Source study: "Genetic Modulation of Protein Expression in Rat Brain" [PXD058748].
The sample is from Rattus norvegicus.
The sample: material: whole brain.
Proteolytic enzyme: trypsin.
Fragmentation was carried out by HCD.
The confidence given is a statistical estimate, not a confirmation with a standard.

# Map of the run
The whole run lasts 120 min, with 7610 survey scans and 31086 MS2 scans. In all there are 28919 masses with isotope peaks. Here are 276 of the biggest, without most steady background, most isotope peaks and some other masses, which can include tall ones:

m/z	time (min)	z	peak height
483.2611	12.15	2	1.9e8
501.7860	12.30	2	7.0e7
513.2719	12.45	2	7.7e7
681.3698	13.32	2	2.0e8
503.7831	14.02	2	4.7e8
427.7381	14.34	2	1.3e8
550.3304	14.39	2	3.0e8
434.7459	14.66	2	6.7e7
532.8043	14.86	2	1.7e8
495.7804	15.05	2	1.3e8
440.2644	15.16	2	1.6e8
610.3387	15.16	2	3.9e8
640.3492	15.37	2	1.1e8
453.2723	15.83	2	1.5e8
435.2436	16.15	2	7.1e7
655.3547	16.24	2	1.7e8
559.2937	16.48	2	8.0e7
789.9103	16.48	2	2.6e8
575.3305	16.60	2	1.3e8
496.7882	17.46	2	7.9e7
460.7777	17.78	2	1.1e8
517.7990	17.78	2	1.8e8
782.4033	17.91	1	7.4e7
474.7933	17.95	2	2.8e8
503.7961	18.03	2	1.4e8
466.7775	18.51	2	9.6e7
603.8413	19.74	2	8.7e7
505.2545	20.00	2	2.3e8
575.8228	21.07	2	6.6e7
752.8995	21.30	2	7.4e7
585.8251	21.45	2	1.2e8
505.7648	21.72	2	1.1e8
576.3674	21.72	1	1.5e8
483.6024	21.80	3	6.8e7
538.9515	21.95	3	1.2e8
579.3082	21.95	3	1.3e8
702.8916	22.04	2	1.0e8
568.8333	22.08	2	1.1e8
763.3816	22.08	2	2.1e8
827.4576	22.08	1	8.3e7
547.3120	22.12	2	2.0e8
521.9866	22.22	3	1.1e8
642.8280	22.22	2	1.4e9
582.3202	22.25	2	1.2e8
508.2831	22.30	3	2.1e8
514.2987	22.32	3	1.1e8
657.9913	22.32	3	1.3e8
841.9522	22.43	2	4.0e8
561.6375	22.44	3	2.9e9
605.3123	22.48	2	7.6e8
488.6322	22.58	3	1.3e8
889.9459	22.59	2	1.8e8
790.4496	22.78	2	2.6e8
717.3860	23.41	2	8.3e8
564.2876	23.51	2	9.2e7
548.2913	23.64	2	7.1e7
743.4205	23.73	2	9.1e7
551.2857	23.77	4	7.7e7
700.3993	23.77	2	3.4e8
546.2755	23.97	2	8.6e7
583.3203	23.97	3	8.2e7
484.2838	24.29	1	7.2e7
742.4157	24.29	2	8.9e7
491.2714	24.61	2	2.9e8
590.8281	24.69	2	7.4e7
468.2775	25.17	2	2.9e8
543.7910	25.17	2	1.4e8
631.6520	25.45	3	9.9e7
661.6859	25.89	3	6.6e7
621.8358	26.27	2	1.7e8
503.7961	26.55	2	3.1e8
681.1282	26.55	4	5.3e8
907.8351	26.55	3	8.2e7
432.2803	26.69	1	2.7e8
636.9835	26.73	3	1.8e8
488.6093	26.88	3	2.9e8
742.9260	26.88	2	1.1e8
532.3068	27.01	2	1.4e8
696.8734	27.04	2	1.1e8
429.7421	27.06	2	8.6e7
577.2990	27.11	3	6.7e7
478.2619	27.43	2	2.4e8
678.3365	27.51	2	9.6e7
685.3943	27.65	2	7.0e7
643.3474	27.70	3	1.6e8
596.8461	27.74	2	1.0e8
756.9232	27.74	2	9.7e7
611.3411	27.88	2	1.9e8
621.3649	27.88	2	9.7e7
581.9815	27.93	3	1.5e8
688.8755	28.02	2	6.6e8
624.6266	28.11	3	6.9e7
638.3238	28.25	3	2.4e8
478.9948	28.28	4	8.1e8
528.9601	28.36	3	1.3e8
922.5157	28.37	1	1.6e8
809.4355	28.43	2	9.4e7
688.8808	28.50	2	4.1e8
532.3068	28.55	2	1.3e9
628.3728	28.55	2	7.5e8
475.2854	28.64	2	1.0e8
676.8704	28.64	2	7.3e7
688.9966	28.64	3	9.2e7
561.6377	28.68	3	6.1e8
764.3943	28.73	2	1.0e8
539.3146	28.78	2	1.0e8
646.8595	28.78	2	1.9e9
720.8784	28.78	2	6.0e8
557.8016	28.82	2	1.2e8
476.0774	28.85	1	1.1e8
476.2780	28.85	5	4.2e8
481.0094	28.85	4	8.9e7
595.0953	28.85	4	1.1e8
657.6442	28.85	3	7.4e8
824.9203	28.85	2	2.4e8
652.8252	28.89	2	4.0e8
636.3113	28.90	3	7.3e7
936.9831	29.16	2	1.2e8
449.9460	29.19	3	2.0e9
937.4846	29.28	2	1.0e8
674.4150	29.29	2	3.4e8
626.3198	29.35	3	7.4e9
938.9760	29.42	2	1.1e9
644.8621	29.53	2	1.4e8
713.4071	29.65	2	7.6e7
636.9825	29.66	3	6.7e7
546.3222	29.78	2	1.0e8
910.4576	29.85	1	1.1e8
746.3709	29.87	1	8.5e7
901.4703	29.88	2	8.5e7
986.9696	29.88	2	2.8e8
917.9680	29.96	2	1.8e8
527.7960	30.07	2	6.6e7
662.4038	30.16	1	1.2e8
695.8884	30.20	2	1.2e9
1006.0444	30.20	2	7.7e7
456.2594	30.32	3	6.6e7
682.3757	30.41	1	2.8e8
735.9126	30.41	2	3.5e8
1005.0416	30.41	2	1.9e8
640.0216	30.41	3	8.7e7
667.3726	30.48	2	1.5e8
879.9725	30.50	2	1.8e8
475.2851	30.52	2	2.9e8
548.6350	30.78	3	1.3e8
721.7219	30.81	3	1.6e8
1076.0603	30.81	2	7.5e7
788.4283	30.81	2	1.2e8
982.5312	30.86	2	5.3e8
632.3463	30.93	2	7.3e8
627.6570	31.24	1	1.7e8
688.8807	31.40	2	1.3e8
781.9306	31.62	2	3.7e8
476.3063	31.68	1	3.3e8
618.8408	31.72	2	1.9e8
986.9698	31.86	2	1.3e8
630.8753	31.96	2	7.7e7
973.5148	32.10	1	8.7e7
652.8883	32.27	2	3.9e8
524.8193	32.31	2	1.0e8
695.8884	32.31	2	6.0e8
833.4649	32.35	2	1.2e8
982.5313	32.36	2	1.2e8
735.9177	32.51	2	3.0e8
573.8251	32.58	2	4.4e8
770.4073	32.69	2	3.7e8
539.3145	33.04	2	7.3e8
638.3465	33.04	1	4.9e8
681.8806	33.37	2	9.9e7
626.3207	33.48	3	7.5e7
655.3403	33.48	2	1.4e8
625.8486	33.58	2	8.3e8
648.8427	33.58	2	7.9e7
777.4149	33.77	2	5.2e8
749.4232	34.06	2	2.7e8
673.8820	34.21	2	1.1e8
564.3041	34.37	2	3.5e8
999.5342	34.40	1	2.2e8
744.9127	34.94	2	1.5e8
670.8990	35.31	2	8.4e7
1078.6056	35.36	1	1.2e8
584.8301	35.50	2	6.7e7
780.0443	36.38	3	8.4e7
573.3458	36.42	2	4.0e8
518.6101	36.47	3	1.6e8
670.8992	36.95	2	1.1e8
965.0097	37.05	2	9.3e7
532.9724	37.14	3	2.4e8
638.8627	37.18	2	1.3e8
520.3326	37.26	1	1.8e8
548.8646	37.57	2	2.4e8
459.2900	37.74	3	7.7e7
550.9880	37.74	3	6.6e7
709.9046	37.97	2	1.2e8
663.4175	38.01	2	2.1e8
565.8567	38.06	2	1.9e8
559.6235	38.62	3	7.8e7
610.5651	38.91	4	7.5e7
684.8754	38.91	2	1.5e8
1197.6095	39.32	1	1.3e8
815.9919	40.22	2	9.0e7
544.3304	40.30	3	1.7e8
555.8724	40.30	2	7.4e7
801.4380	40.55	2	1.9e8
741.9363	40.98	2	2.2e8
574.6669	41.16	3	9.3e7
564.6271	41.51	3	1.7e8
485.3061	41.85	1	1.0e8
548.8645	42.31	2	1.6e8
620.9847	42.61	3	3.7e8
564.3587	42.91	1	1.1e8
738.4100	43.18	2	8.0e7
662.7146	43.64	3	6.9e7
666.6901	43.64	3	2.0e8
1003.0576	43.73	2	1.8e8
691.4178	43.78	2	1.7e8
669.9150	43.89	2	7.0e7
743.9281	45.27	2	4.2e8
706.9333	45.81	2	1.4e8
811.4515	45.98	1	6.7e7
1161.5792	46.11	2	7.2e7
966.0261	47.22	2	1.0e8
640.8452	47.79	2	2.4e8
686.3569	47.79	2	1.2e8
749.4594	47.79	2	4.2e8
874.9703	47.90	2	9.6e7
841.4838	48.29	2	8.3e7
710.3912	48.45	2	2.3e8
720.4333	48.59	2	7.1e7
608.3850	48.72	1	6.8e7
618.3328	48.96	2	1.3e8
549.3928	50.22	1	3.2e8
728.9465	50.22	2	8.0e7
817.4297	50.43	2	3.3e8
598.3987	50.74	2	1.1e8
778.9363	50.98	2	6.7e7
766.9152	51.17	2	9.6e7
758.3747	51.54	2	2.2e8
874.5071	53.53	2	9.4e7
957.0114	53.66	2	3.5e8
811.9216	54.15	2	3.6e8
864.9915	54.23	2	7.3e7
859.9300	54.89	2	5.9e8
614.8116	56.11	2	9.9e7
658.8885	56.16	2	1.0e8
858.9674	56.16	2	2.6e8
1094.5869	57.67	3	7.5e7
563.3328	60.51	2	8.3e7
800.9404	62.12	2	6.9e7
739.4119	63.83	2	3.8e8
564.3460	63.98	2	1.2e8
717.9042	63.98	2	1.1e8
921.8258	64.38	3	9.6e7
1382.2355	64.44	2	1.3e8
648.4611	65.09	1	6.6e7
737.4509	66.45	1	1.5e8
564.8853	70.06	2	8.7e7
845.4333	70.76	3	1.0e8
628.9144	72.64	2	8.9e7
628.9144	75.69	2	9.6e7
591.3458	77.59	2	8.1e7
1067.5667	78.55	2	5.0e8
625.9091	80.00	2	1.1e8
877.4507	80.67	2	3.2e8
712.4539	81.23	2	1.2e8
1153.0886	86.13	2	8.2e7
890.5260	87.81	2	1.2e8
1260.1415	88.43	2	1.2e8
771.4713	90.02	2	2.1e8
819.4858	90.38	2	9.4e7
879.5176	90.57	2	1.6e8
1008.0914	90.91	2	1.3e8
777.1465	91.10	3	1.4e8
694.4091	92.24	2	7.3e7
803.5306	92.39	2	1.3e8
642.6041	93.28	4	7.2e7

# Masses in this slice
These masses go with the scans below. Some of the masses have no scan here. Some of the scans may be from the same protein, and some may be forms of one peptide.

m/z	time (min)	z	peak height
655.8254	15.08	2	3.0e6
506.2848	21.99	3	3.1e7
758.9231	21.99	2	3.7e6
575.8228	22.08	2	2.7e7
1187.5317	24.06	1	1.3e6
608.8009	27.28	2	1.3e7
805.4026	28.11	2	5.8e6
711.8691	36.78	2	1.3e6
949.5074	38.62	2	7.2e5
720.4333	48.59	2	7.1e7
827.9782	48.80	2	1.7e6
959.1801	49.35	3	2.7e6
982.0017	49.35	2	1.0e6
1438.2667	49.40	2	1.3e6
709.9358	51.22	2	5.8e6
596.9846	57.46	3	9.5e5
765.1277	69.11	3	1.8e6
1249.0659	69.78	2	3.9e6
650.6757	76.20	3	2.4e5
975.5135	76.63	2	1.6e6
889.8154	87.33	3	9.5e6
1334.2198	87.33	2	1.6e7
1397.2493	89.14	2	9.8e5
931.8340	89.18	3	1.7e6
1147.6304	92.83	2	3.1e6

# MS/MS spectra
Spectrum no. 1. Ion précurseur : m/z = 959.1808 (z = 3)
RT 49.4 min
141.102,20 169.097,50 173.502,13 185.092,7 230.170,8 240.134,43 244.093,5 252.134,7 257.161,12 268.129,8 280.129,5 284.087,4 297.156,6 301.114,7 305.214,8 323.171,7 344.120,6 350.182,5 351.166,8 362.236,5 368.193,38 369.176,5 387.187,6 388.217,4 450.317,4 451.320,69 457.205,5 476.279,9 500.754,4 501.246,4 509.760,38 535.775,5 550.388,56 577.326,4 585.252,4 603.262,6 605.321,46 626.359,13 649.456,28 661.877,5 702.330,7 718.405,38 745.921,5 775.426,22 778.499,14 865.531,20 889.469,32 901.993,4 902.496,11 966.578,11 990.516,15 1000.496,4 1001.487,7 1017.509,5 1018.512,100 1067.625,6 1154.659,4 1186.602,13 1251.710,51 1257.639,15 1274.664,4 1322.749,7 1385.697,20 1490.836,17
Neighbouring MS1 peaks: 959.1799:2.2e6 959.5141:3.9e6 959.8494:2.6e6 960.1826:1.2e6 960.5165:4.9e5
Fragment annotation: 1018.512: b7 | 451.320: y1 | 550.388: y2 | 1251.710: y9 | 169.097: internal PA | 605.321: b3 | 240.134: internal PAA | 718.405: b4 | 368.193: internal PAAQ | 889.469: b6 | 649.456: y3 | 775.426: b5 | 141.102: internal PA-28 | 865.531: y5 | 1385.697: b11 | 1490.836: y12 | 990.516: a7 | 1257.639: b10 | 778.499: y4 | 1186.602: b9 | 626.359: y9^2+ | 966.578: y6 | 476.279: b2 | 305.214: whole tag | 185.092: internal PS | 301.114: internal GNE | 1001.487: b7-17 | 1322.749: y10 | 1067.625: y7 | 297.156: internal AQP | 387.187: internal PSTT | 603.262: internal PSTTSE | 362.236: b1 | 369.176: internal EPAA | 661.877: y10^2+ | 745.921: y12^2+ | 244.093: internal NE | 577.326: a3 | 1154.659: y8 | 1000.496: b7-18
Ranking:
1. [TMTpro]-GNELGNEPAAQPAAPSTTSEVVK[TMTpro], 99%
Source protein: Membrane-associated phosphatidylinositol transfer protein 1 (Pitpnm1, Q5U2N3)

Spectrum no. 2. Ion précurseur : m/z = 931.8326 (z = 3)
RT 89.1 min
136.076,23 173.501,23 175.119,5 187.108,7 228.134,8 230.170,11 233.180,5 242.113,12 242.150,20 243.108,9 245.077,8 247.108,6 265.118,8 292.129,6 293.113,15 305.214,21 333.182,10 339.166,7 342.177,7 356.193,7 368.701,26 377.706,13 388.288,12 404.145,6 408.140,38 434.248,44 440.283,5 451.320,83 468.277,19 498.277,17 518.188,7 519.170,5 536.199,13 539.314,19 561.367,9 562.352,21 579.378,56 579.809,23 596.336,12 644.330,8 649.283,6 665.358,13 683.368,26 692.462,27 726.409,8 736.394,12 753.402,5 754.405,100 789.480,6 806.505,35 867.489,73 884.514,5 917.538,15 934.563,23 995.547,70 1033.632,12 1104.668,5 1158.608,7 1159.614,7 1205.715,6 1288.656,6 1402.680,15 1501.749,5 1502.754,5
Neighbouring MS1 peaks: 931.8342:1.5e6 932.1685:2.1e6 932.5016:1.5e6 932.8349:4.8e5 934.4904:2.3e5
Fragment annotation: 754.405: b5 | 451.320: y1 | 867.489: b6 | 995.547: b7 | 579.378: y2 | 408.140: internal YED | 806.505: y4 | 692.462: y3 | 683.368: b4 | 934.563: y5 | 136.076: imm. Y | 305.214: whole tag | 562.352: y2-17 | 242.150: internal LQ | 468.277: b1 | 539.314: b2 | 1402.680: b10 | 293.113: internal YE | 917.538: y5-17 | 665.358: b4-18 | 536.199: internal QYED | 736.394: b5-18 | 1033.632: y6 | 596.336: b3 | 243.108: internal QN | 561.367: y2-18 | 726.409: a5 | 245.077: internal ED | 265.118: internal YE-28 | 228.134: internal VQ | 1159.614: b8 iso1 | 1158.608: b8 | 187.108: internal VS | 356.193: internal QNL | 342.177: internal VQN | 292.129: internal QY | 789.480: y4-17 | 1205.715: y8 | 440.283: a1 | 1104.668: y7 | 1502.754: b11 iso1 | 1501.749: b11
Ranking:
1. [TMTpro]-YAGSALQYEDVSTAVQNLQK[TMTpro], 99%
Source protein: Vacuolar protein sorting-associated protein VTA1 homolog (Vta1, A6JP73)

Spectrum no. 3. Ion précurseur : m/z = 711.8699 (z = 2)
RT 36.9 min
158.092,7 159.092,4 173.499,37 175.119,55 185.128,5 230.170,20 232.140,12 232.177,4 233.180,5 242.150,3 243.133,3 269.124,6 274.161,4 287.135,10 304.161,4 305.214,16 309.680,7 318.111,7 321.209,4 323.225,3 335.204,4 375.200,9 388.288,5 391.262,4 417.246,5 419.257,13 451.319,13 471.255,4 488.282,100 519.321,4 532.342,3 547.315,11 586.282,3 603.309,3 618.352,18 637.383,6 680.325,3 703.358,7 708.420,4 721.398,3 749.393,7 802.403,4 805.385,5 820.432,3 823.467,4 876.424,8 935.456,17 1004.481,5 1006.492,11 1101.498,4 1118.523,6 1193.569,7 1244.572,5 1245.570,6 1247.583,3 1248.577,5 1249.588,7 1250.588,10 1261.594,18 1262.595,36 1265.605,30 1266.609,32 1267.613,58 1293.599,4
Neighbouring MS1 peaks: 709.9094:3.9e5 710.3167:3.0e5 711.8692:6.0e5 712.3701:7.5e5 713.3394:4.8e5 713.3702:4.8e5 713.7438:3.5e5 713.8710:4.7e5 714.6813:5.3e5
Fragment annotation: 488.282: y4 | 175.119: y1 | 618.352: b3 | 935.456: b6 | 305.214: whole tag | 419.257: b1 | 1006.492: b7 | 547.315: b2 | 287.135: y2-17 | 876.424: y8 | 158.092: y1-17 | 703.358: prec-17^2+ | 749.393: b4 | 318.111: internal MAD | 1004.481: y9 | 805.385: y7 | 417.246: y3 | 185.128: internal AL | 519.321: a2 | 304.161: y2 | 391.262: a1 | 471.255: y4-17 | 603.309: y5 | 721.398: a4 | 243.133: internal LE | 586.282: y5-17 | 820.432: b5
Ranking:
1. [TMTpro]-NQAMADALER, 99%
Source protein: P-type phospholipid transporter (Abca1, A0A8I5ZLK5)

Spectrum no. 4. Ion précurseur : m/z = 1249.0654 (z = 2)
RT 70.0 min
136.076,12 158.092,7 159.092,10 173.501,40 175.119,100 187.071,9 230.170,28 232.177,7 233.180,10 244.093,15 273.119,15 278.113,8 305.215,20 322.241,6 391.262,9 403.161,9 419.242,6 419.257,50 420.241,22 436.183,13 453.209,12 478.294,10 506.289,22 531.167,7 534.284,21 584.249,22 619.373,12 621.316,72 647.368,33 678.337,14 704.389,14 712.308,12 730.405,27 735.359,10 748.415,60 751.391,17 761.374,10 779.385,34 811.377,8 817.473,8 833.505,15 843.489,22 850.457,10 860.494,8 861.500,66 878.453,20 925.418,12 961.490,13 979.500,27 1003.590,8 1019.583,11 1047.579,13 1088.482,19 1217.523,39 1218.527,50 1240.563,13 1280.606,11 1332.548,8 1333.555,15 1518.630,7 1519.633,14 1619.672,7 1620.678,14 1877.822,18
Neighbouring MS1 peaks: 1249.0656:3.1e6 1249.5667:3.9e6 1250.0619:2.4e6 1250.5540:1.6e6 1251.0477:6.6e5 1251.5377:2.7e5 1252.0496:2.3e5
Fragment annotation: 175.119: y1 | 621.316: b3 | 419.257: b1 | 1218.527: y9 iso1 | 1217.523: y9 | 779.385: b5 | 979.500: b7 | 506.289: b2 | 584.249: y4 | 305.215: whole tag | 878.453: b6 | 1088.482: y8 | 751.391: a5 | 273.119: y2-17 | 678.337: b4 | 961.490: b7-18 | 436.183: y3-17 | 1240.563: prec-17^2+ | 453.209: y3 | 136.076: imm. Y | 712.308: y5 | 925.418: y7 | 1280.606: b9 | 850.457: a6 | 159.092: imm. W | 478.294: a2 | 761.374: b5-18 | 403.161: internal TWD | 391.262: a1 | 811.377: y6 | 278.113: internal YN | 1332.548: y10 | 1619.672: y12 | 158.092: y1-17 | 1518.630: y11
Ranking:
1. [TMTpro]-NSDGTVTWDEYNVQMYDR, 99%
Source protein: Reticulocalbin-2 (Rcn2, Q62703)

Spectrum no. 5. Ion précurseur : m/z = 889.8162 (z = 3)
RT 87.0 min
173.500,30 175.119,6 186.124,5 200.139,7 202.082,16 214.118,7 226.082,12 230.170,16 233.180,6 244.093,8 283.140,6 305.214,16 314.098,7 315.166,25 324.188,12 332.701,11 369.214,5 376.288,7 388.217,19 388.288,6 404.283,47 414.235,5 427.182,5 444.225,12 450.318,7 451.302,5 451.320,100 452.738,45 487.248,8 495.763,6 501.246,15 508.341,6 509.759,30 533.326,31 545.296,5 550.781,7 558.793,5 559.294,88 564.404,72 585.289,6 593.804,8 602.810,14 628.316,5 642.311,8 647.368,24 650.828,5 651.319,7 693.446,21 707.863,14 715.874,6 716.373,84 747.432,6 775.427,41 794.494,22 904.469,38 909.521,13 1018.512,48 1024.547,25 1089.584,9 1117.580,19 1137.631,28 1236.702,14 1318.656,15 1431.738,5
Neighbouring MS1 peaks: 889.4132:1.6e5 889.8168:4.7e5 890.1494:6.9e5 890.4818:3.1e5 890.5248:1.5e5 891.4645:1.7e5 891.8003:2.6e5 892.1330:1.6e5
Fragment annotation: 451.320: y1 | 564.404: y2 | 1018.512: b6 | 404.283: b1 | 775.427: b4 | 904.469: b5 | 533.326: b2 | 1137.631: y7 | 1024.547: y6 | 315.166: internal SNL | 647.368: b3 | 794.494: y4 | 693.446: y3 | 1117.580: b7 | 305.214: whole tag | 202.082: internal SN | 1318.656: b9 | 1236.702: y8 | 909.521: y5 | 226.082: internal EN-18 | 1089.584: a7 | 244.093: internal EN | 214.118: internal NV | 376.288: a1 | 747.432: a4 | 414.235: internal VSNL | 1431.738: b10 | 186.124: internal NV-28
Ranking:
1. [TMTpro]-VENQENVSNLVIDDTELK[TMTpro], 99%
Source protein: Adenylyl cyclase-associated protein 1 (Cap1, Q08163)

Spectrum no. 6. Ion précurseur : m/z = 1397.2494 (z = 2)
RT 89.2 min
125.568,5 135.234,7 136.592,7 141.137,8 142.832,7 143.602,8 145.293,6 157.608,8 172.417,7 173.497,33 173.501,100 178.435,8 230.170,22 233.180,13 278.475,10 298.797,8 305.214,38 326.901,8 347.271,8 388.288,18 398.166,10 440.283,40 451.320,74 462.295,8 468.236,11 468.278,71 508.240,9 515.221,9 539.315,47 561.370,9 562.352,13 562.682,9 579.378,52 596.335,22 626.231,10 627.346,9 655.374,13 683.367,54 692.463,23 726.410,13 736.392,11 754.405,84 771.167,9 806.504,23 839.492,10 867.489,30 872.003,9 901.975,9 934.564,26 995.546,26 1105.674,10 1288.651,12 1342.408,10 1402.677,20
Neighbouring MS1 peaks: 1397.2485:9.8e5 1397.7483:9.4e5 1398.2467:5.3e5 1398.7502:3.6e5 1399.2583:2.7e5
Same neutral mass as scan 2, in a different charge state and at about the same time. The peaks in common include scan 2's b6, b7, b10, y1, y2, y3, y4 and y5.
Fragment annotation: 754.405: b5 | 451.320: y1 | 468.278: b1 | 683.367: b4 | 579.378: y2 | 539.315: b2 | 440.283: a1 | 305.214: whole tag | 867.489: b6 | 995.546: b7 | 934.564: y5 | 806.504: y4 | 692.463: y3 | 596.335: b3 | 1402.677: b10 | 726.410: a5 | 562.352: y2-17 | 655.374: a4 | 736.392: b5-18 | 839.492: a6 | 561.370: y2-18
Ranking:
1. [TMTpro]-YAGSALQYEDVSTAVQNLQK[TMTpro], 99%
Source protein: Vacuolar protein sorting-associated protein VTA1 homolog (Vta1, A6JP73)

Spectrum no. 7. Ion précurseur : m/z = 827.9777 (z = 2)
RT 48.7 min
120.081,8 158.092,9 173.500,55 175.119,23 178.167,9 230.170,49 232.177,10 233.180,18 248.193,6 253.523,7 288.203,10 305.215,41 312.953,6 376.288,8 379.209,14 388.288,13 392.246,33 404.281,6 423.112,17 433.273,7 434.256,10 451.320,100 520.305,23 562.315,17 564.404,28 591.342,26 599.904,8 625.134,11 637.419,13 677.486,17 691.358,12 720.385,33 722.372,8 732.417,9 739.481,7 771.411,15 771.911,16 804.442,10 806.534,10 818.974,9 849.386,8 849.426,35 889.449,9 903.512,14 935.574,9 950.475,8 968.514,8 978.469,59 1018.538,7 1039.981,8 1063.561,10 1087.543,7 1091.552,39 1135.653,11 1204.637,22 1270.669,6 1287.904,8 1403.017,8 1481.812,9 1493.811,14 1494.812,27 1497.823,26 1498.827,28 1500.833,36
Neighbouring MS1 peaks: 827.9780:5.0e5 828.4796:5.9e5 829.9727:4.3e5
Fragment annotation: 451.320: y1 | 978.469: b6 | 305.215: whole tag | 1091.552: b7 | 849.426: b5 | 392.246: b1 | 720.385: b4 | 564.404: y2 | 591.342: b3 | 520.305: b2 | 1204.637: b8 | 677.486: y3 | 1135.653: y7 | 806.534: y4 | 1063.561: a7 | 935.574: y5 | 818.974: prec-18^2+ | 950.475: a6
Ranking:
1. [TMTpro]-SQAEEELIK[TMTpro], 99%
Source protein: a variant or close relative of Myc box-dependent-interacting protein 1 (Bin1, O08839)

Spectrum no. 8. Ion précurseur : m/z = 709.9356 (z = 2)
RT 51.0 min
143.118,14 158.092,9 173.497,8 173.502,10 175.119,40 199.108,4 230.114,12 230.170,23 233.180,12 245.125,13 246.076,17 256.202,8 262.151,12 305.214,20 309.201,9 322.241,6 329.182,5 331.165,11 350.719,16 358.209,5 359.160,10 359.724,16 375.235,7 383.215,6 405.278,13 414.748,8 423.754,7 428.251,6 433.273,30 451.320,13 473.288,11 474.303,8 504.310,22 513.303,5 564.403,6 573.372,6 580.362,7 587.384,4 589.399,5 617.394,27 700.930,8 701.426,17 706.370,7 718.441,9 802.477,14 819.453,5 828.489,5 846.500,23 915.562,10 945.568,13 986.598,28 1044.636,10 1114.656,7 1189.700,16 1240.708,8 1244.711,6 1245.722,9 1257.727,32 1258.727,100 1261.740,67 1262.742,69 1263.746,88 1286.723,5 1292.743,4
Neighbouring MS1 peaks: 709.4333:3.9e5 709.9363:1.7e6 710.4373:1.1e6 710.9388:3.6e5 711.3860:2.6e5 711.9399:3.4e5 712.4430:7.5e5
Fragment annotation: 175.119: y1 | 433.273: b1 | 986.598: y9 | 617.394: b3 | 846.500: b5 | 504.310: b2 | 305.214: whole tag | 701.426: y6 | 802.477: y7 | 945.568: b6 | 245.125: y2-17 | 405.278: a1 | 262.151: y2 | 915.562: y8 | 1044.636: b7 | 718.441: b4 | 158.092: y1-17 | 700.930: prec-18^2+ | 474.303: y4 | 375.235: y3 | 573.372: y5 | 428.251: internal TQVV | 329.182: internal TQV | 358.209: y3-17 | 589.399: a3 | 828.489: b5-18
Ranking:
1. [TMTpro]-QAITQVVISR, 99%
Source protein: Sidoreflexin (Sfxn1, A0A8I6AC07)

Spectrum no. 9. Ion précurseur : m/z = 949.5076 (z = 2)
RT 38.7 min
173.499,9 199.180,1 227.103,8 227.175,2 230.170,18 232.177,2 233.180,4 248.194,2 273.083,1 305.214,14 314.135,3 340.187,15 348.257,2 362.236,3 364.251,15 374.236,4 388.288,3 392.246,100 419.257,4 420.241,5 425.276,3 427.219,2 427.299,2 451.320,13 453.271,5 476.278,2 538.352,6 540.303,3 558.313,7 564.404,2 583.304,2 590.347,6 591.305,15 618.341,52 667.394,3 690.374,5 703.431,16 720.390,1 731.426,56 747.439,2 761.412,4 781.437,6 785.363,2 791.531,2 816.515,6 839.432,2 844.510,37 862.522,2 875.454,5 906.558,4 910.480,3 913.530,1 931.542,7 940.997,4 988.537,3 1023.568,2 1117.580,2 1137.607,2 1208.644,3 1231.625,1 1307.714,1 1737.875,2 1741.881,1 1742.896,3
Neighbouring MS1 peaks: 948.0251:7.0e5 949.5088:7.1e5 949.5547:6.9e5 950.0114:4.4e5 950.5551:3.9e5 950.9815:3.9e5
Fragment annotation: 591.305: b3 | 305.214: whole tag | 451.320: y1 | 781.437: y4 | 538.352: y2 | 690.374: b4 | 875.454: b6 | 761.412: b5 | 940.997: prec-17^2+ | 419.257: b1 | 910.480: y5 | 988.537: b7 | 1208.644: y8 | 667.394: y3 | 1137.607: y7 | 1117.580: b8 | 476.278: b2 | 1023.568: y6 | 1231.625: b9 | 1307.714: y9
Ranking:
1. [TMTpro]-NGDVANLENESK[TMTpro], 99%
Source protein: G protein-activated inward rectifier potassium channel 2 (Kcnj6, P48550)

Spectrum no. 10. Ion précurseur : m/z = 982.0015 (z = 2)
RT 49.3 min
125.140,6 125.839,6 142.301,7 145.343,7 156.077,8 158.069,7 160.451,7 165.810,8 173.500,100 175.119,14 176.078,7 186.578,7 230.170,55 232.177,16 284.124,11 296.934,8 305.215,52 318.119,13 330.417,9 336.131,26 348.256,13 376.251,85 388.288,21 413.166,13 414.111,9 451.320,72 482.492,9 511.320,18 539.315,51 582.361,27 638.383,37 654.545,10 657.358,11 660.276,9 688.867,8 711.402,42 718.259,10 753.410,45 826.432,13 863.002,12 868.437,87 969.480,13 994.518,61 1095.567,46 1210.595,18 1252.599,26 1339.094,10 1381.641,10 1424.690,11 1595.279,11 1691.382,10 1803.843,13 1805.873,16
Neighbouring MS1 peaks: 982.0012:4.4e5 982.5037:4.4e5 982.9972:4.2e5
Fragment annotation: 868.437: b5 | 376.251: b1 | 451.320: y1 | 994.518: y6 | 305.215: whole tag | 539.315: b2 | 1095.567: y7 | 753.410: b4 | 711.402: y3 | 638.383: b3 | 582.361: y2 | 1252.599: b9 | 1210.595: y8 | 511.320: a2 | 413.166: internal PADE | 969.480: b6 | 348.256: a1 | 826.432: y4 | 284.124: internal PAD | 1424.690: y10 | 1381.641: b10
Ranking:
1. [TMTpro]-AYVDDTPADEMK[TMTpro], 99%
Source protein: Bifunctional glutamate/proline--tRNA ligase (Eprs1, A0A8I6GJ92)

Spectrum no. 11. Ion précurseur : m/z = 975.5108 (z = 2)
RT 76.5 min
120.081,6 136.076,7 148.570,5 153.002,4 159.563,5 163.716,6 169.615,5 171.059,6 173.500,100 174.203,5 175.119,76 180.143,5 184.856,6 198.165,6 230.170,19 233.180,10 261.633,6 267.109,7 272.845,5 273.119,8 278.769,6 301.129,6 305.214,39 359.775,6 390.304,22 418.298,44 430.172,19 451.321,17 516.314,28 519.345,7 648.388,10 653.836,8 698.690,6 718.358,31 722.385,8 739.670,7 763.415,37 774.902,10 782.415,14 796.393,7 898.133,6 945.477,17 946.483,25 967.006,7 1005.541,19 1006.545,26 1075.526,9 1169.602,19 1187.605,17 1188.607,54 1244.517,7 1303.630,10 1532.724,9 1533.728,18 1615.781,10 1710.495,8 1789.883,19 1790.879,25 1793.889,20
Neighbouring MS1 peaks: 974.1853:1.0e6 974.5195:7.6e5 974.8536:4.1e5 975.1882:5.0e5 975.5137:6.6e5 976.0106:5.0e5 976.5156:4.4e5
Fragment annotation: 175.119: y1 | 418.298: b1 | 305.214: whole tag | 763.415: b4 | 516.314: y4 | 390.304: a1 | 1169.602: y9-18 | 430.172: internal EYH | 1005.541: b6 | 1187.605: y9 | 945.477: y7 | 782.415: y6 | 648.388: b3 | 1532.724: y12 | 273.119: y2-17 | 967.006: prec-17^2+ | 136.076: imm. Y | 519.345: b2
Ranking:
1. [TMTpro]-LTEDLEYHELLDR, 99%
Source protein: Oxysterol-binding protein (Osbp, D4A9D8)

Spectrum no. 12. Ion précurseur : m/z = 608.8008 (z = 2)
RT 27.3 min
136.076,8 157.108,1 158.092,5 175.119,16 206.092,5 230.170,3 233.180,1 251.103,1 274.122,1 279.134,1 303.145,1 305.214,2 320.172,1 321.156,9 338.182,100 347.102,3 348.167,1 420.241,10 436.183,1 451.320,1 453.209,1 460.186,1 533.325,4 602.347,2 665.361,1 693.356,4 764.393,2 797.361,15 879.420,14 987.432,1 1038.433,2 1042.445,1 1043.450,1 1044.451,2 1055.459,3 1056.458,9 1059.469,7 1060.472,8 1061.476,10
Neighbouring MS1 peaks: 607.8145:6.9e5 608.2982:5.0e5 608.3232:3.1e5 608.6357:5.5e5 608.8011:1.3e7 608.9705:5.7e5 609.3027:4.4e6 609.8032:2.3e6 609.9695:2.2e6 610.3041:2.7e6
Fragment annotation: 338.182: y2 | 175.119: y1 | 797.361: y6 | 879.420: b5 | 420.241: b1 | 321.156: y2-17 | 136.076: imm. Y | 158.092: y1-17 | 533.325: b2 | 693.356: b3 | 347.102: internal C[Carbamidomethyl]AD | 764.393: b4 | 305.214: whole tag | 665.361: a3 | 453.209: y3 | 460.186: internal LC[Carbamidomethyl]AD | 436.183: y3-17 | 274.122: internal LC[Carbamidomethyl] | 320.172: y2-18 | 157.108: y1-18
Ranking:
1. [TMTpro]-DLC[Carbamidomethyl]ADYR, 99%
Source protein: Metabotropic glutamate receptor 7 (Grm7, P35400)

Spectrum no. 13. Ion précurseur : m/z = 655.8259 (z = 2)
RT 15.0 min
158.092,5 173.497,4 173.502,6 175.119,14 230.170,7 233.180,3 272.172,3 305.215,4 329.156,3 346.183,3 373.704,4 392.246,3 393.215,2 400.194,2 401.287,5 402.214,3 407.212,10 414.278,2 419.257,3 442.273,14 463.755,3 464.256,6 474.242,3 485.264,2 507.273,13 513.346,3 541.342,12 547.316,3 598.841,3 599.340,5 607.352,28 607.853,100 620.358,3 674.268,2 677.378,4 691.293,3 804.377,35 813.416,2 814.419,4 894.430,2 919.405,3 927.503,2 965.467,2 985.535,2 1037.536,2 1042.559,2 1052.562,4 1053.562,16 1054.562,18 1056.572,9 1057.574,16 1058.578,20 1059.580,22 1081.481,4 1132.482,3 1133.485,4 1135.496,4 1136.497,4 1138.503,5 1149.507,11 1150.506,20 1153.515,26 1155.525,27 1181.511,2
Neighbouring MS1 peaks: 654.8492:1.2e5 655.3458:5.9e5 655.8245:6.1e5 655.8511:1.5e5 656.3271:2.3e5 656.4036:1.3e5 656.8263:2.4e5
Fragment annotation: 804.377: y9 | 175.119: y1 | 507.273: b2 | 158.092: y1-17 | 677.378: b4 | 305.215: whole tag | 329.156: y4-17 | 474.242: y6 | 691.293: y8 | 620.358: b3 | 919.405: y10 | 346.183: y4 | 392.246: b1 | 965.467: b7 | 400.194: y5-17 | 894.430: b6 | 674.268: y8-17
Ranking:
1. [TMTpro]-SDLGC[Carbamidomethyl]GAGGGR, 99%
Source protein: Complement C5 (C5, P08650)

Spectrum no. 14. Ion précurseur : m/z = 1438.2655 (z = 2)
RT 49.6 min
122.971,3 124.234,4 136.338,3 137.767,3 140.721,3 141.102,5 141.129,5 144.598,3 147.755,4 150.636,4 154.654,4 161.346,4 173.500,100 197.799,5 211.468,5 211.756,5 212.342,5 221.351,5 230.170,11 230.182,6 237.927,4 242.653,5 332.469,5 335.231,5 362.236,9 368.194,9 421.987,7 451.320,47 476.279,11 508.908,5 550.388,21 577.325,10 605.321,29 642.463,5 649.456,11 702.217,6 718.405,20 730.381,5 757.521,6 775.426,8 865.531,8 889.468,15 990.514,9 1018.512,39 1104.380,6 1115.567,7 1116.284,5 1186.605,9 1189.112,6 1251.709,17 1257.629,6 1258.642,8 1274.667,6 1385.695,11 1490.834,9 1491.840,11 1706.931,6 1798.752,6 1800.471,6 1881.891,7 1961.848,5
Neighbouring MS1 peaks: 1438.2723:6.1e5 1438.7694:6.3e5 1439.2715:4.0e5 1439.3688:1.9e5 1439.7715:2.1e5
The same neutral mass as scan 1, in a different charge state and at about the same time. Recurring here: that scan's b10, b11, y1, y2, y3, y5, y9 and y12.
Fragment annotation: 451.320: y1 | 1018.512: b7 | 605.321: b3 | 550.388: y2 | 718.405: b4 | 1251.709: y9 | 889.468: b6 | 649.456: y3 | 476.279: b2 | 1385.695: b11 | 1491.840: y12 iso1 | 577.325: a3 | 1186.605: b9 | 368.194: internal PAAQ | 1490.834: y12 | 362.236: b1 | 990.514: a7 | 1258.642: b10 iso1 | 865.531: y5 | 775.426: b5 | 1115.567: b8 | 1257.629: b10
Ranking:
1. [TMTpro]-GNELGNEPAAQPAAPSTTSEVVK[TMTpro], 99%
Source protein: Membrane-associated phosphatidylinositol transfer protein 1 (Pitpnm1, Q5U2N3)

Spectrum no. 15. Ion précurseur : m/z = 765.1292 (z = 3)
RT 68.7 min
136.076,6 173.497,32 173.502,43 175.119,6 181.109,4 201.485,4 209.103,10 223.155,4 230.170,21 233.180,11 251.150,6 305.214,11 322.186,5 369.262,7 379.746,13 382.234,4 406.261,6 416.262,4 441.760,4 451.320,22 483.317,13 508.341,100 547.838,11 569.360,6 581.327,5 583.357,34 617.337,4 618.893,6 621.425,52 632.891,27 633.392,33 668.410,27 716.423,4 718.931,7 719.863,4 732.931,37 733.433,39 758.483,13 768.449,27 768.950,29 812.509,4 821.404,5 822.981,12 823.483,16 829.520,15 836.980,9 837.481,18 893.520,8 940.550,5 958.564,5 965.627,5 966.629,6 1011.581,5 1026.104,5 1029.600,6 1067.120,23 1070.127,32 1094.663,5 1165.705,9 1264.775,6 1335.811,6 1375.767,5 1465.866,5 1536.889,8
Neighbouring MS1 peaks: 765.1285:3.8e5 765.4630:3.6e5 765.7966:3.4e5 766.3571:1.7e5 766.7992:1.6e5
Fragment annotation: 508.341: y2 | 621.425: y3 | 733.433: b8^2+ iso1 | 732.931: b8^2+ | 583.357: b5^2+ | 633.392: b6^2+ iso1 | 768.950: b9^2+ iso1 | 668.410: b7^2+ | 632.891: b6^2+ | 768.449: b9^2+ | 451.320: y1 | 837.481: b10^2+ iso1 | 829.520: y5 | 758.483: y4 | 483.317: b3^2+ | 379.746: y4^2+ | 305.214: whole tag | 547.838: b4^2+ | 209.103: internal AH | 1165.705: b5 | 836.980: b10^2+ | 893.520: b11^2+ | 369.262: b1^2+ | 1264.775: b6 | 251.150: internal HL | 966.629: b3 iso1 | 1029.600: y7 | 1335.811: b7 | 1011.581: y7-18 | 965.627: b3 | 1094.663: b4 | 322.186: internal AHL | 958.564: y6 | 940.550: y6-18 | 181.109: internal AH-28 | 223.155: internal HL-28
Ranking:
1. [TMTpro]-K[TMTpro]LDEAVAEAHLGK[TMTpro], 99%
Source protein: Adenosylhomocysteinase (Ahcy, P10760)

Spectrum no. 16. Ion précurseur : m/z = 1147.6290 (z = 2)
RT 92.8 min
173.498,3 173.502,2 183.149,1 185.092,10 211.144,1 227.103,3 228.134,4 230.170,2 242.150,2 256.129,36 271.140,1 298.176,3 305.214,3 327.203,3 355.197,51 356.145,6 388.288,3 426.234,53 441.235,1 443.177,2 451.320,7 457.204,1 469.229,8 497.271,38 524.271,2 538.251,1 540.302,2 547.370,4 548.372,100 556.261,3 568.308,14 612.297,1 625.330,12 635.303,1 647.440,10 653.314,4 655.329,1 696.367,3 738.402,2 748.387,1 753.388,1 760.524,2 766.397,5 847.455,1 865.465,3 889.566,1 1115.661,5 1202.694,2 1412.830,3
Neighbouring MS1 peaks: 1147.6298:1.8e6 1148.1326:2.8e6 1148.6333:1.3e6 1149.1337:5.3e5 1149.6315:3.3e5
Fragment annotation: 548.372: y2 | 426.234: b5 | 355.197: b4 | 497.271: b6 | 256.129: b3 | 568.308: b7 | 625.330: b8 | 185.092: b2 | 647.440: y3 | 469.229: internal PEEL | 451.320: y1 | 356.145: internal PEE | 1115.661: y7 | 653.314: internal PLSPEE | 228.134: a3 | 696.367: b9 | 298.176: internal PLS | 1412.830: y10 | 227.103: internal EP | 327.203: a4 | 305.214: whole tag | 760.524: y4 | 242.150: internal AAV | 524.271: internal PLSPE | 443.177: internal SPEE | 1202.694: y8 | 183.149: internal PL-28 | 211.144: internal PL | 753.388: b10 | 271.140: internal AAAG | 889.566: y5
Ranking:
1. [Acetyl]-AAAVAAAGAGEPLSPEELVPK[TMTpro], 99%
Source protein: Mitochondrial import receptor subunit TOM22 homolog (Tomm22, Q75Q41)

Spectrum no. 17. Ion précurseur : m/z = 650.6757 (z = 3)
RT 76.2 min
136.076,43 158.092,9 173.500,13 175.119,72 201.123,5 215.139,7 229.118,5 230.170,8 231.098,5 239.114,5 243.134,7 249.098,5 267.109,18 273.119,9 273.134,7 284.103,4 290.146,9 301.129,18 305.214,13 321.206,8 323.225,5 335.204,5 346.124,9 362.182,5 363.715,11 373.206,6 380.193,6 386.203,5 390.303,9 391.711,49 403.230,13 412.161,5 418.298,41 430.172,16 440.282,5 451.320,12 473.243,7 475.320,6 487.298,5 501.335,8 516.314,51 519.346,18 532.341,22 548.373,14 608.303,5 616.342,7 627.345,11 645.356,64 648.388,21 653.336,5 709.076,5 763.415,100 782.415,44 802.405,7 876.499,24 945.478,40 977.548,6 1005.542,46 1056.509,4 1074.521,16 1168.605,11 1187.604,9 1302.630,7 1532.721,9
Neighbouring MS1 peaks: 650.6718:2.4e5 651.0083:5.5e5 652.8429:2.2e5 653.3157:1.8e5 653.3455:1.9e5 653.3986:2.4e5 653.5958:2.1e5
Same neutral mass as scan 11, in a different charge state and at about the same time. Recurring here: that scan's b4, b6, y1, y4, y6, y7, y9 and y12.
Fragment annotation: 763.415: b4 | 175.119: y1 | 645.356: y5 | 516.314: y4 | 391.711: y6^2+ | 1005.542: b6 | 782.415: y6 | 136.076: imm. Y | 418.298: b1 | 945.478: y7 | 876.499: b5 | 648.388: b3 | 267.109: internal HE | 301.129: internal YH | 519.346: b2 | 430.172: internal EYH | 1074.521: y8 | 403.230: y3 | 305.214: whole tag | 1168.605: b7 | 627.345: y5-18 | 390.303: a1 | 273.119: y2-17 | 1532.721: y12 | 1187.604: y9 | 158.092: y1-17 | 346.124: internal TED | 290.146: y2 | 501.335: b2-18 | 473.243: y7^2+ | 243.134: internal LE | 215.139: internal LE-28 | 1302.630: y10 | 273.134: internal YH-28 | 977.548: a6 | 380.193: internal HEL | 362.182: internal HEL-18 | 231.098: internal TE | 239.114: internal HE-28 | 412.161: internal EYH-18 | 653.336: b8^2+ | 386.203: y3-17 | 201.123: internal DL-28 | 249.098: internal HE-18 | 229.118: internal DL | 1056.509: y8-18
Ranking:
1. [TMTpro]-LTEDLEYHELLDR, 99%
Source protein: Oxysterol-binding protein (Osbp, D4A9D8)

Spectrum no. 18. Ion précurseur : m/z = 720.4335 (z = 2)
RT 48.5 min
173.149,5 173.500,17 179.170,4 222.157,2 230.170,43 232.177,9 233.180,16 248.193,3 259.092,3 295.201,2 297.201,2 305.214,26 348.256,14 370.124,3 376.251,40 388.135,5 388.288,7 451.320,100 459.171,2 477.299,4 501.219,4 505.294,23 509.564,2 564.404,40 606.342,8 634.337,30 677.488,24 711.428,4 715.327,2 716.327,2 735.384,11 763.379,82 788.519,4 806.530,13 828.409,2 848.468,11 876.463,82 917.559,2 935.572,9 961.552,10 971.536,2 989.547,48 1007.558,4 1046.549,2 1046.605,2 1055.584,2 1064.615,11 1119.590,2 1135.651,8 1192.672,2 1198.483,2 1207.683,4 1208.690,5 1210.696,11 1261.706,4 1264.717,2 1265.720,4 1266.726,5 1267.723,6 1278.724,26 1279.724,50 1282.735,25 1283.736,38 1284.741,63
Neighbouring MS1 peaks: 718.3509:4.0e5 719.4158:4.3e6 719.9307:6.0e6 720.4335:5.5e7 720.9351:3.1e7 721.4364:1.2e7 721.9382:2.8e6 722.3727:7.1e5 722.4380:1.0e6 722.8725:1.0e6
Relative to scan 7, the neutral mass is about 215.09 Da lighter. Shared peaks include that scan's y1, y2, y3, y4 and y5. Moved by the same mass: scan 7's b3 to 376.251 (b1 here), b4 to 505.294 (b2 here), b5 to 634.337 (b3 here), b6 to 763.379 (b4 here), b7 to 876.463 (b5 here).
Fragment annotation: 451.320: y1 | 876.463: b5 | 763.379: b4 | 989.547: b6 | 376.251: b1 | 564.404: y2 | 634.337: b3 | 305.214: whole tag | 677.488: y3 | 505.294: b2 | 348.256: a1 | 806.530: y4 | 848.468: a5 | 735.384: a4 | 1064.615: y6 | 961.552: a6 | 935.572: y5 | 606.342: a3 | 388.135: internal EEE | 477.299: a2 | 711.428: prec-18^2+ | 788.519: y4-18 | 501.219: internal EEEL | 259.092: internal EE | 370.124: internal EEE-18 | 1046.605: y6-18 | 971.536: b6-18 | 917.559: y5-18
Ranking:
1. [TMTpro]-AEEELIK[TMTpro], 99%
Source protein: Myc box-dependent-interacting protein 1 (Bin1, O08839)

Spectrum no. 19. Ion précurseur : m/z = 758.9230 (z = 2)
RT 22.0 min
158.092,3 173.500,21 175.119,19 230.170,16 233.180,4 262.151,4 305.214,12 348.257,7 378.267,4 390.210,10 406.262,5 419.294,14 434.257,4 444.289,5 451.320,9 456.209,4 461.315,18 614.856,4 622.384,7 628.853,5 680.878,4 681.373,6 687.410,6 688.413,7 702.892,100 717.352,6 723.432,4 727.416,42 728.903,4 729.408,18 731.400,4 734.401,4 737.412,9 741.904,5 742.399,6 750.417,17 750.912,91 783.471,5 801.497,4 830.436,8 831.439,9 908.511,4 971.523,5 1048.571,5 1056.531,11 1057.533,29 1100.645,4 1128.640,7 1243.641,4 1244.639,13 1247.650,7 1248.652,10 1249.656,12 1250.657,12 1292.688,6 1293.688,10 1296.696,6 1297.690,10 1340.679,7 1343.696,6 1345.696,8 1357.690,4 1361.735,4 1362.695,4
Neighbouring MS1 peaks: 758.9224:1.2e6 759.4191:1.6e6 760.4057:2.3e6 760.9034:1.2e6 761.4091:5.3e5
Fragment annotation: 175.119: y1 | 461.315: b1 | 750.417: prec-17^2+ | 305.214: whole tag | 1056.531: y9 | 390.210: y3 | 830.436: y7 | 687.410: b3 | 717.352: y6 | 783.471: b4-17 | 262.151: y2 | 158.092: y1-17
Ranking:
1. [TMTpro]-RPEIPTEQSR, 90%
Source protein: ER membrane protein complex subunit 1 (Emc1, A0A8I5ZYA8)

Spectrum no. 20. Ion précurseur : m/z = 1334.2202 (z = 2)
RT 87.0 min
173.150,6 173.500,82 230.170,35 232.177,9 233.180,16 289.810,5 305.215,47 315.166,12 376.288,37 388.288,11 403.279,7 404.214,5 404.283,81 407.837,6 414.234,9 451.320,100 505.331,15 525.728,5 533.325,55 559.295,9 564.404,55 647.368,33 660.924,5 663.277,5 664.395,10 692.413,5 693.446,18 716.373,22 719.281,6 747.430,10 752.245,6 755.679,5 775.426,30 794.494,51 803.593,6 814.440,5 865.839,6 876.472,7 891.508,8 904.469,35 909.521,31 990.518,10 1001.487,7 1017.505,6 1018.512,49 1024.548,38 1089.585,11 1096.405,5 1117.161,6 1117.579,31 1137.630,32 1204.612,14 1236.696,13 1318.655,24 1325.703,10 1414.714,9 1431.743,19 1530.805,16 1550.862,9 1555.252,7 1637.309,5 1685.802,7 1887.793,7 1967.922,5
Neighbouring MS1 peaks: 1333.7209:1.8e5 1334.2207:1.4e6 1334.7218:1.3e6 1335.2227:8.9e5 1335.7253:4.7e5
Same neutral mass as scan 5, at another charge and at about the same time. Recurring here: that scan's y1, y2, y3, y4, y5, y6, y7 and y8.
Fragment annotation: 451.320: y1 | 404.283: b1 | 564.404: y2 | 533.325: b2 | 794.494: y4 | 1018.512: b6 | 305.215: whole tag | 1024.548: y6 | 376.288: a1 | 904.469: b5 | 647.368: b3 | 1137.630: y7 | 909.521: y5 | 1117.579: b7 | 775.426: b4 | 1318.655: b9 | 1431.743: b10 | 693.446: y3 | 1530.805: b11 | 505.331: a2 | 1204.612: b8 | 1236.696: y8 | 315.166: internal SNL | 1089.585: a7 | 990.518: a6 | 1325.703: prec-17^2+ | 747.430: a4 | 414.234: internal VSNL | 1414.714: b10-17 | 1550.862: y11 | 891.508: y5-18 | 1001.487: b6-17 | 876.472: a5
Ranking:
1. [TMTpro]-VENQENVSNLVIDDTELK[TMTpro], 99%
Source protein: Adenylyl cyclase-associated protein 1 (Cap1, Q08163)

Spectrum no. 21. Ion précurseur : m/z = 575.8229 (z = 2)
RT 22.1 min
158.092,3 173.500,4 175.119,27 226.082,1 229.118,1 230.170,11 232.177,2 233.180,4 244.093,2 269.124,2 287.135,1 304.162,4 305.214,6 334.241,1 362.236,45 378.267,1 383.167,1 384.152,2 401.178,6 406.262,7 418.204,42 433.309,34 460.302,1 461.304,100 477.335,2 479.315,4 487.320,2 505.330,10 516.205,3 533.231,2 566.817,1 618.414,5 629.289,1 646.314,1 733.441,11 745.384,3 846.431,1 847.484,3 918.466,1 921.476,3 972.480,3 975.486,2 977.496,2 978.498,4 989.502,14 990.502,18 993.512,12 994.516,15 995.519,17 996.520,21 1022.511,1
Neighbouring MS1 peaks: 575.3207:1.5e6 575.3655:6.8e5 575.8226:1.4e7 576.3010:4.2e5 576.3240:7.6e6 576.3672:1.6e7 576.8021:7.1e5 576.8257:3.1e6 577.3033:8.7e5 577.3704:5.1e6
Fragment annotation: 418.204: y3 | 175.119: y1 | 733.441: b4 | 505.330: b2 | 406.262: b1 | 401.178: y3-17 | 305.214: whole tag | 618.414: b3 | 304.162: y2 | 745.384: y6 | 158.092: y1-17 | 847.484: b5 | 516.205: y4-17 | 533.231: y4 | 477.335: a2 | 487.320: b2-18 | 629.289: y5-17 | 287.135: y2-17 | 646.314: y5 | 378.267: a1 | 566.817: prec-18^2+
Ranking:
1. [TMTpro]-TVLDNER, 99%
Source protein: ATP-binding cassette, subfamily A (ABC1), member 8a (Abca8a, D3ZCF8)

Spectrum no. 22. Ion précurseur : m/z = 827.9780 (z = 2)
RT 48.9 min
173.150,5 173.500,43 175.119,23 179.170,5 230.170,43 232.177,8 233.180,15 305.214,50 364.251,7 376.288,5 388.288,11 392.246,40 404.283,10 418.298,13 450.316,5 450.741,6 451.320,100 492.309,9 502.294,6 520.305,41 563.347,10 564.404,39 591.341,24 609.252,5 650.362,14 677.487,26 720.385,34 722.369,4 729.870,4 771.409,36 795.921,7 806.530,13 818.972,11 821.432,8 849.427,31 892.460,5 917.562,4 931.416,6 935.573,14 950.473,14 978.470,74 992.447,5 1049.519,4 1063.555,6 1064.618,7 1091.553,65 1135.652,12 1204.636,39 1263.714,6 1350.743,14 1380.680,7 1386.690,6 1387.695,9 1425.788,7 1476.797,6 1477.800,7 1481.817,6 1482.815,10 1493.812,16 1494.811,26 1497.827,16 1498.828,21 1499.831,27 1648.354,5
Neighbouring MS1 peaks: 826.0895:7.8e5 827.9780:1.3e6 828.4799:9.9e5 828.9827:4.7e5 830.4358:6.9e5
Same precursor as scan 7 and at about the same time. Recurring here: scan 7's b7, b8, y1, y2, y3, y4, y5 and y7.
Fragment annotation: 451.320: y1 | 978.470: b6 | 1091.553: b7 | 305.214: whole tag | 520.305: b2 | 392.246: b1 | 564.404: y2 | 1204.636: b8 | 720.385: b4 | 849.427: b5 | 677.487: y3 | 591.341: b3 | 950.473: a6 | 935.573: y5 | 806.530: y4 | 1135.652: y7 | 818.972: prec-18^2+ | 563.347: a3 | 492.309: a2 | 821.432: a5 | 1064.618: y6 | 364.251: a1 | 1063.555: a7 | 502.294: b2-18 | 1263.714: y8 | 917.562: y5-18
Ranking:
1. [TMTpro]-SQAEEELIK[TMTpro], 99%
Source protein: a variant or close relative of Myc box-dependent-interacting protein 1 (Bin1, O08839)

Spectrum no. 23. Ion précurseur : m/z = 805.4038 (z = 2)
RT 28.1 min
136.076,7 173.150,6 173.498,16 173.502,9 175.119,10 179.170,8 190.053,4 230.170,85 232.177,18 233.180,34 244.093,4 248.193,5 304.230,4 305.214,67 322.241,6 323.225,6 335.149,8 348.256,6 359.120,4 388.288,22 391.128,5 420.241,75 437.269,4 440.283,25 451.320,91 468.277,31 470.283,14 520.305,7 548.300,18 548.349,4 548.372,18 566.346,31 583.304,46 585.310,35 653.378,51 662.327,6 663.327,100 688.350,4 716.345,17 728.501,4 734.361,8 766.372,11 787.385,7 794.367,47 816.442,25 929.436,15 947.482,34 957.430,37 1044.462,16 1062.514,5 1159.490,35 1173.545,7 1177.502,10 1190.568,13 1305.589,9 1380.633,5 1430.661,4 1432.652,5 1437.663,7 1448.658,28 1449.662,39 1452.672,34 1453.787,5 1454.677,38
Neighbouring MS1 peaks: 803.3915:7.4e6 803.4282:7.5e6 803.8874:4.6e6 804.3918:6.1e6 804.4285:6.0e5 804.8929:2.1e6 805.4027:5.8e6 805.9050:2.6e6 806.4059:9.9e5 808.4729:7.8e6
Fragment annotation: 663.327: b3 | 451.320: y1 | 420.241: b1 | 305.214: whole tag | 653.378: y3 | 794.367: b4 | 957.430: b5 | 1159.490: b7 | 947.482: y5 | 566.346: y2 | 816.442: y4 | 548.300: b2 | 1044.462: b6 | 929.436: a5 | 1190.568: y7 | 766.372: a4 | 1173.545: y7-17 | 136.076: imm. Y | 520.305: a2 | 1062.514: y6 | 244.093: internal QD
Ranking:
1. [TMTpro]-DQDMYSDK[TMTpro], 99%
Source protein: Oxysterol-binding protein (Osbpl8, A0A0G2JXN8)

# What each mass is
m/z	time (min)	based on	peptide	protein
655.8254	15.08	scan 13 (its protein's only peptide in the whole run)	[TMTpro]-SDLGC[Carbamidomethyl]GAGGGR	C5 (rests on one peptide)
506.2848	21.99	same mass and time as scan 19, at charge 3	[TMTpro]-RPEIPTEQSR	Emc1
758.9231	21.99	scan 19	[TMTpro]-RPEIPTEQSR	Emc1
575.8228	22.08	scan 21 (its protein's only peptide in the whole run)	[TMTpro]-TVLDNER	Abca8a (rests on one peptide)
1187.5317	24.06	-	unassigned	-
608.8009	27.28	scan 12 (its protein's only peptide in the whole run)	[TMTpro]-DLC[Carbamidomethyl]ADYR	Grm7 (rests on one peptide)
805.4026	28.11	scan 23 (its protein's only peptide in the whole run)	[TMTpro]-DQDMYSDK[TMTpro]	Osbpl8 (rests on one peptide)
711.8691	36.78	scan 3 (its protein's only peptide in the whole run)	[TMTpro]-NQAMADALER	Abca1 (rests on one peptide)
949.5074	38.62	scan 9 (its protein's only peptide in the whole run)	[TMTpro]-NGDVANLENESK[TMTpro]	Kcnj6 (rests on one peptide)
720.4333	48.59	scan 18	[TMTpro]-AEEELIK[TMTpro]	Bin1
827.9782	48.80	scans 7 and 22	[TMTpro]-SQAEEELIK[TMTpro]	a variant or close relative of Bin1
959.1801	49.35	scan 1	[TMTpro]-GNELGNEPAAQPAAPSTTSEVVK[TMTpro]	Pitpnm1
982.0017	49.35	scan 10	[TMTpro]-AYVDDTPADEMK[TMTpro]	Eprs1
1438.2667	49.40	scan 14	[TMTpro]-GNELGNEPAAQPAAPSTTSEVVK[TMTpro]	Pitpnm1
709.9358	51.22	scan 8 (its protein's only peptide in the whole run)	[TMTpro]-QAITQVVISR	Sfxn1 (rests on one peptide)
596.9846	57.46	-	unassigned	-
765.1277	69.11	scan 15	[TMTpro]-K[TMTpro]LDEAVAEAHLGK[TMTpro]	Ahcy
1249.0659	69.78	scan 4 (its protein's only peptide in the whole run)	[TMTpro]-NSDGTVTWDEYNVQMYDR	Rcn2 (rests on one peptide)
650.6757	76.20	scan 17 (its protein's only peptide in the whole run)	[TMTpro]-LTEDLEYHELLDR	Osbp (rests on one peptide)
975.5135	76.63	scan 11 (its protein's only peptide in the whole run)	[TMTpro]-LTEDLEYHELLDR	Osbp (rests on one peptide)
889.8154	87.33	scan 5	[TMTpro]-VENQENVSNLVIDDTELK[TMTpro]	Cap1
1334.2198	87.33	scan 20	[TMTpro]-VENQENVSNLVIDDTELK[TMTpro]	Cap1
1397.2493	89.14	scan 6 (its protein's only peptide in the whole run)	[TMTpro]-YAGSALQYEDVSTAVQNLQK[TMTpro]	Vta1 (rests on one peptide)
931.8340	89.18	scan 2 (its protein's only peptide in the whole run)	[TMTpro]-YAGSALQYEDVSTAVQNLQK[TMTpro]	Vta1 (rests on one peptide)
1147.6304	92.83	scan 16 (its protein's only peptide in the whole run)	[Acetyl]-AAAVAAAGAGEPLSPEELVPK[TMTpro]	Tomm22 (rests on one peptide)

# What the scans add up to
- Scans 7, 18 and 22: 2 peptides of Myc box-dependent-interacting protein 1 (Bin1, O08839) or of its close relatives.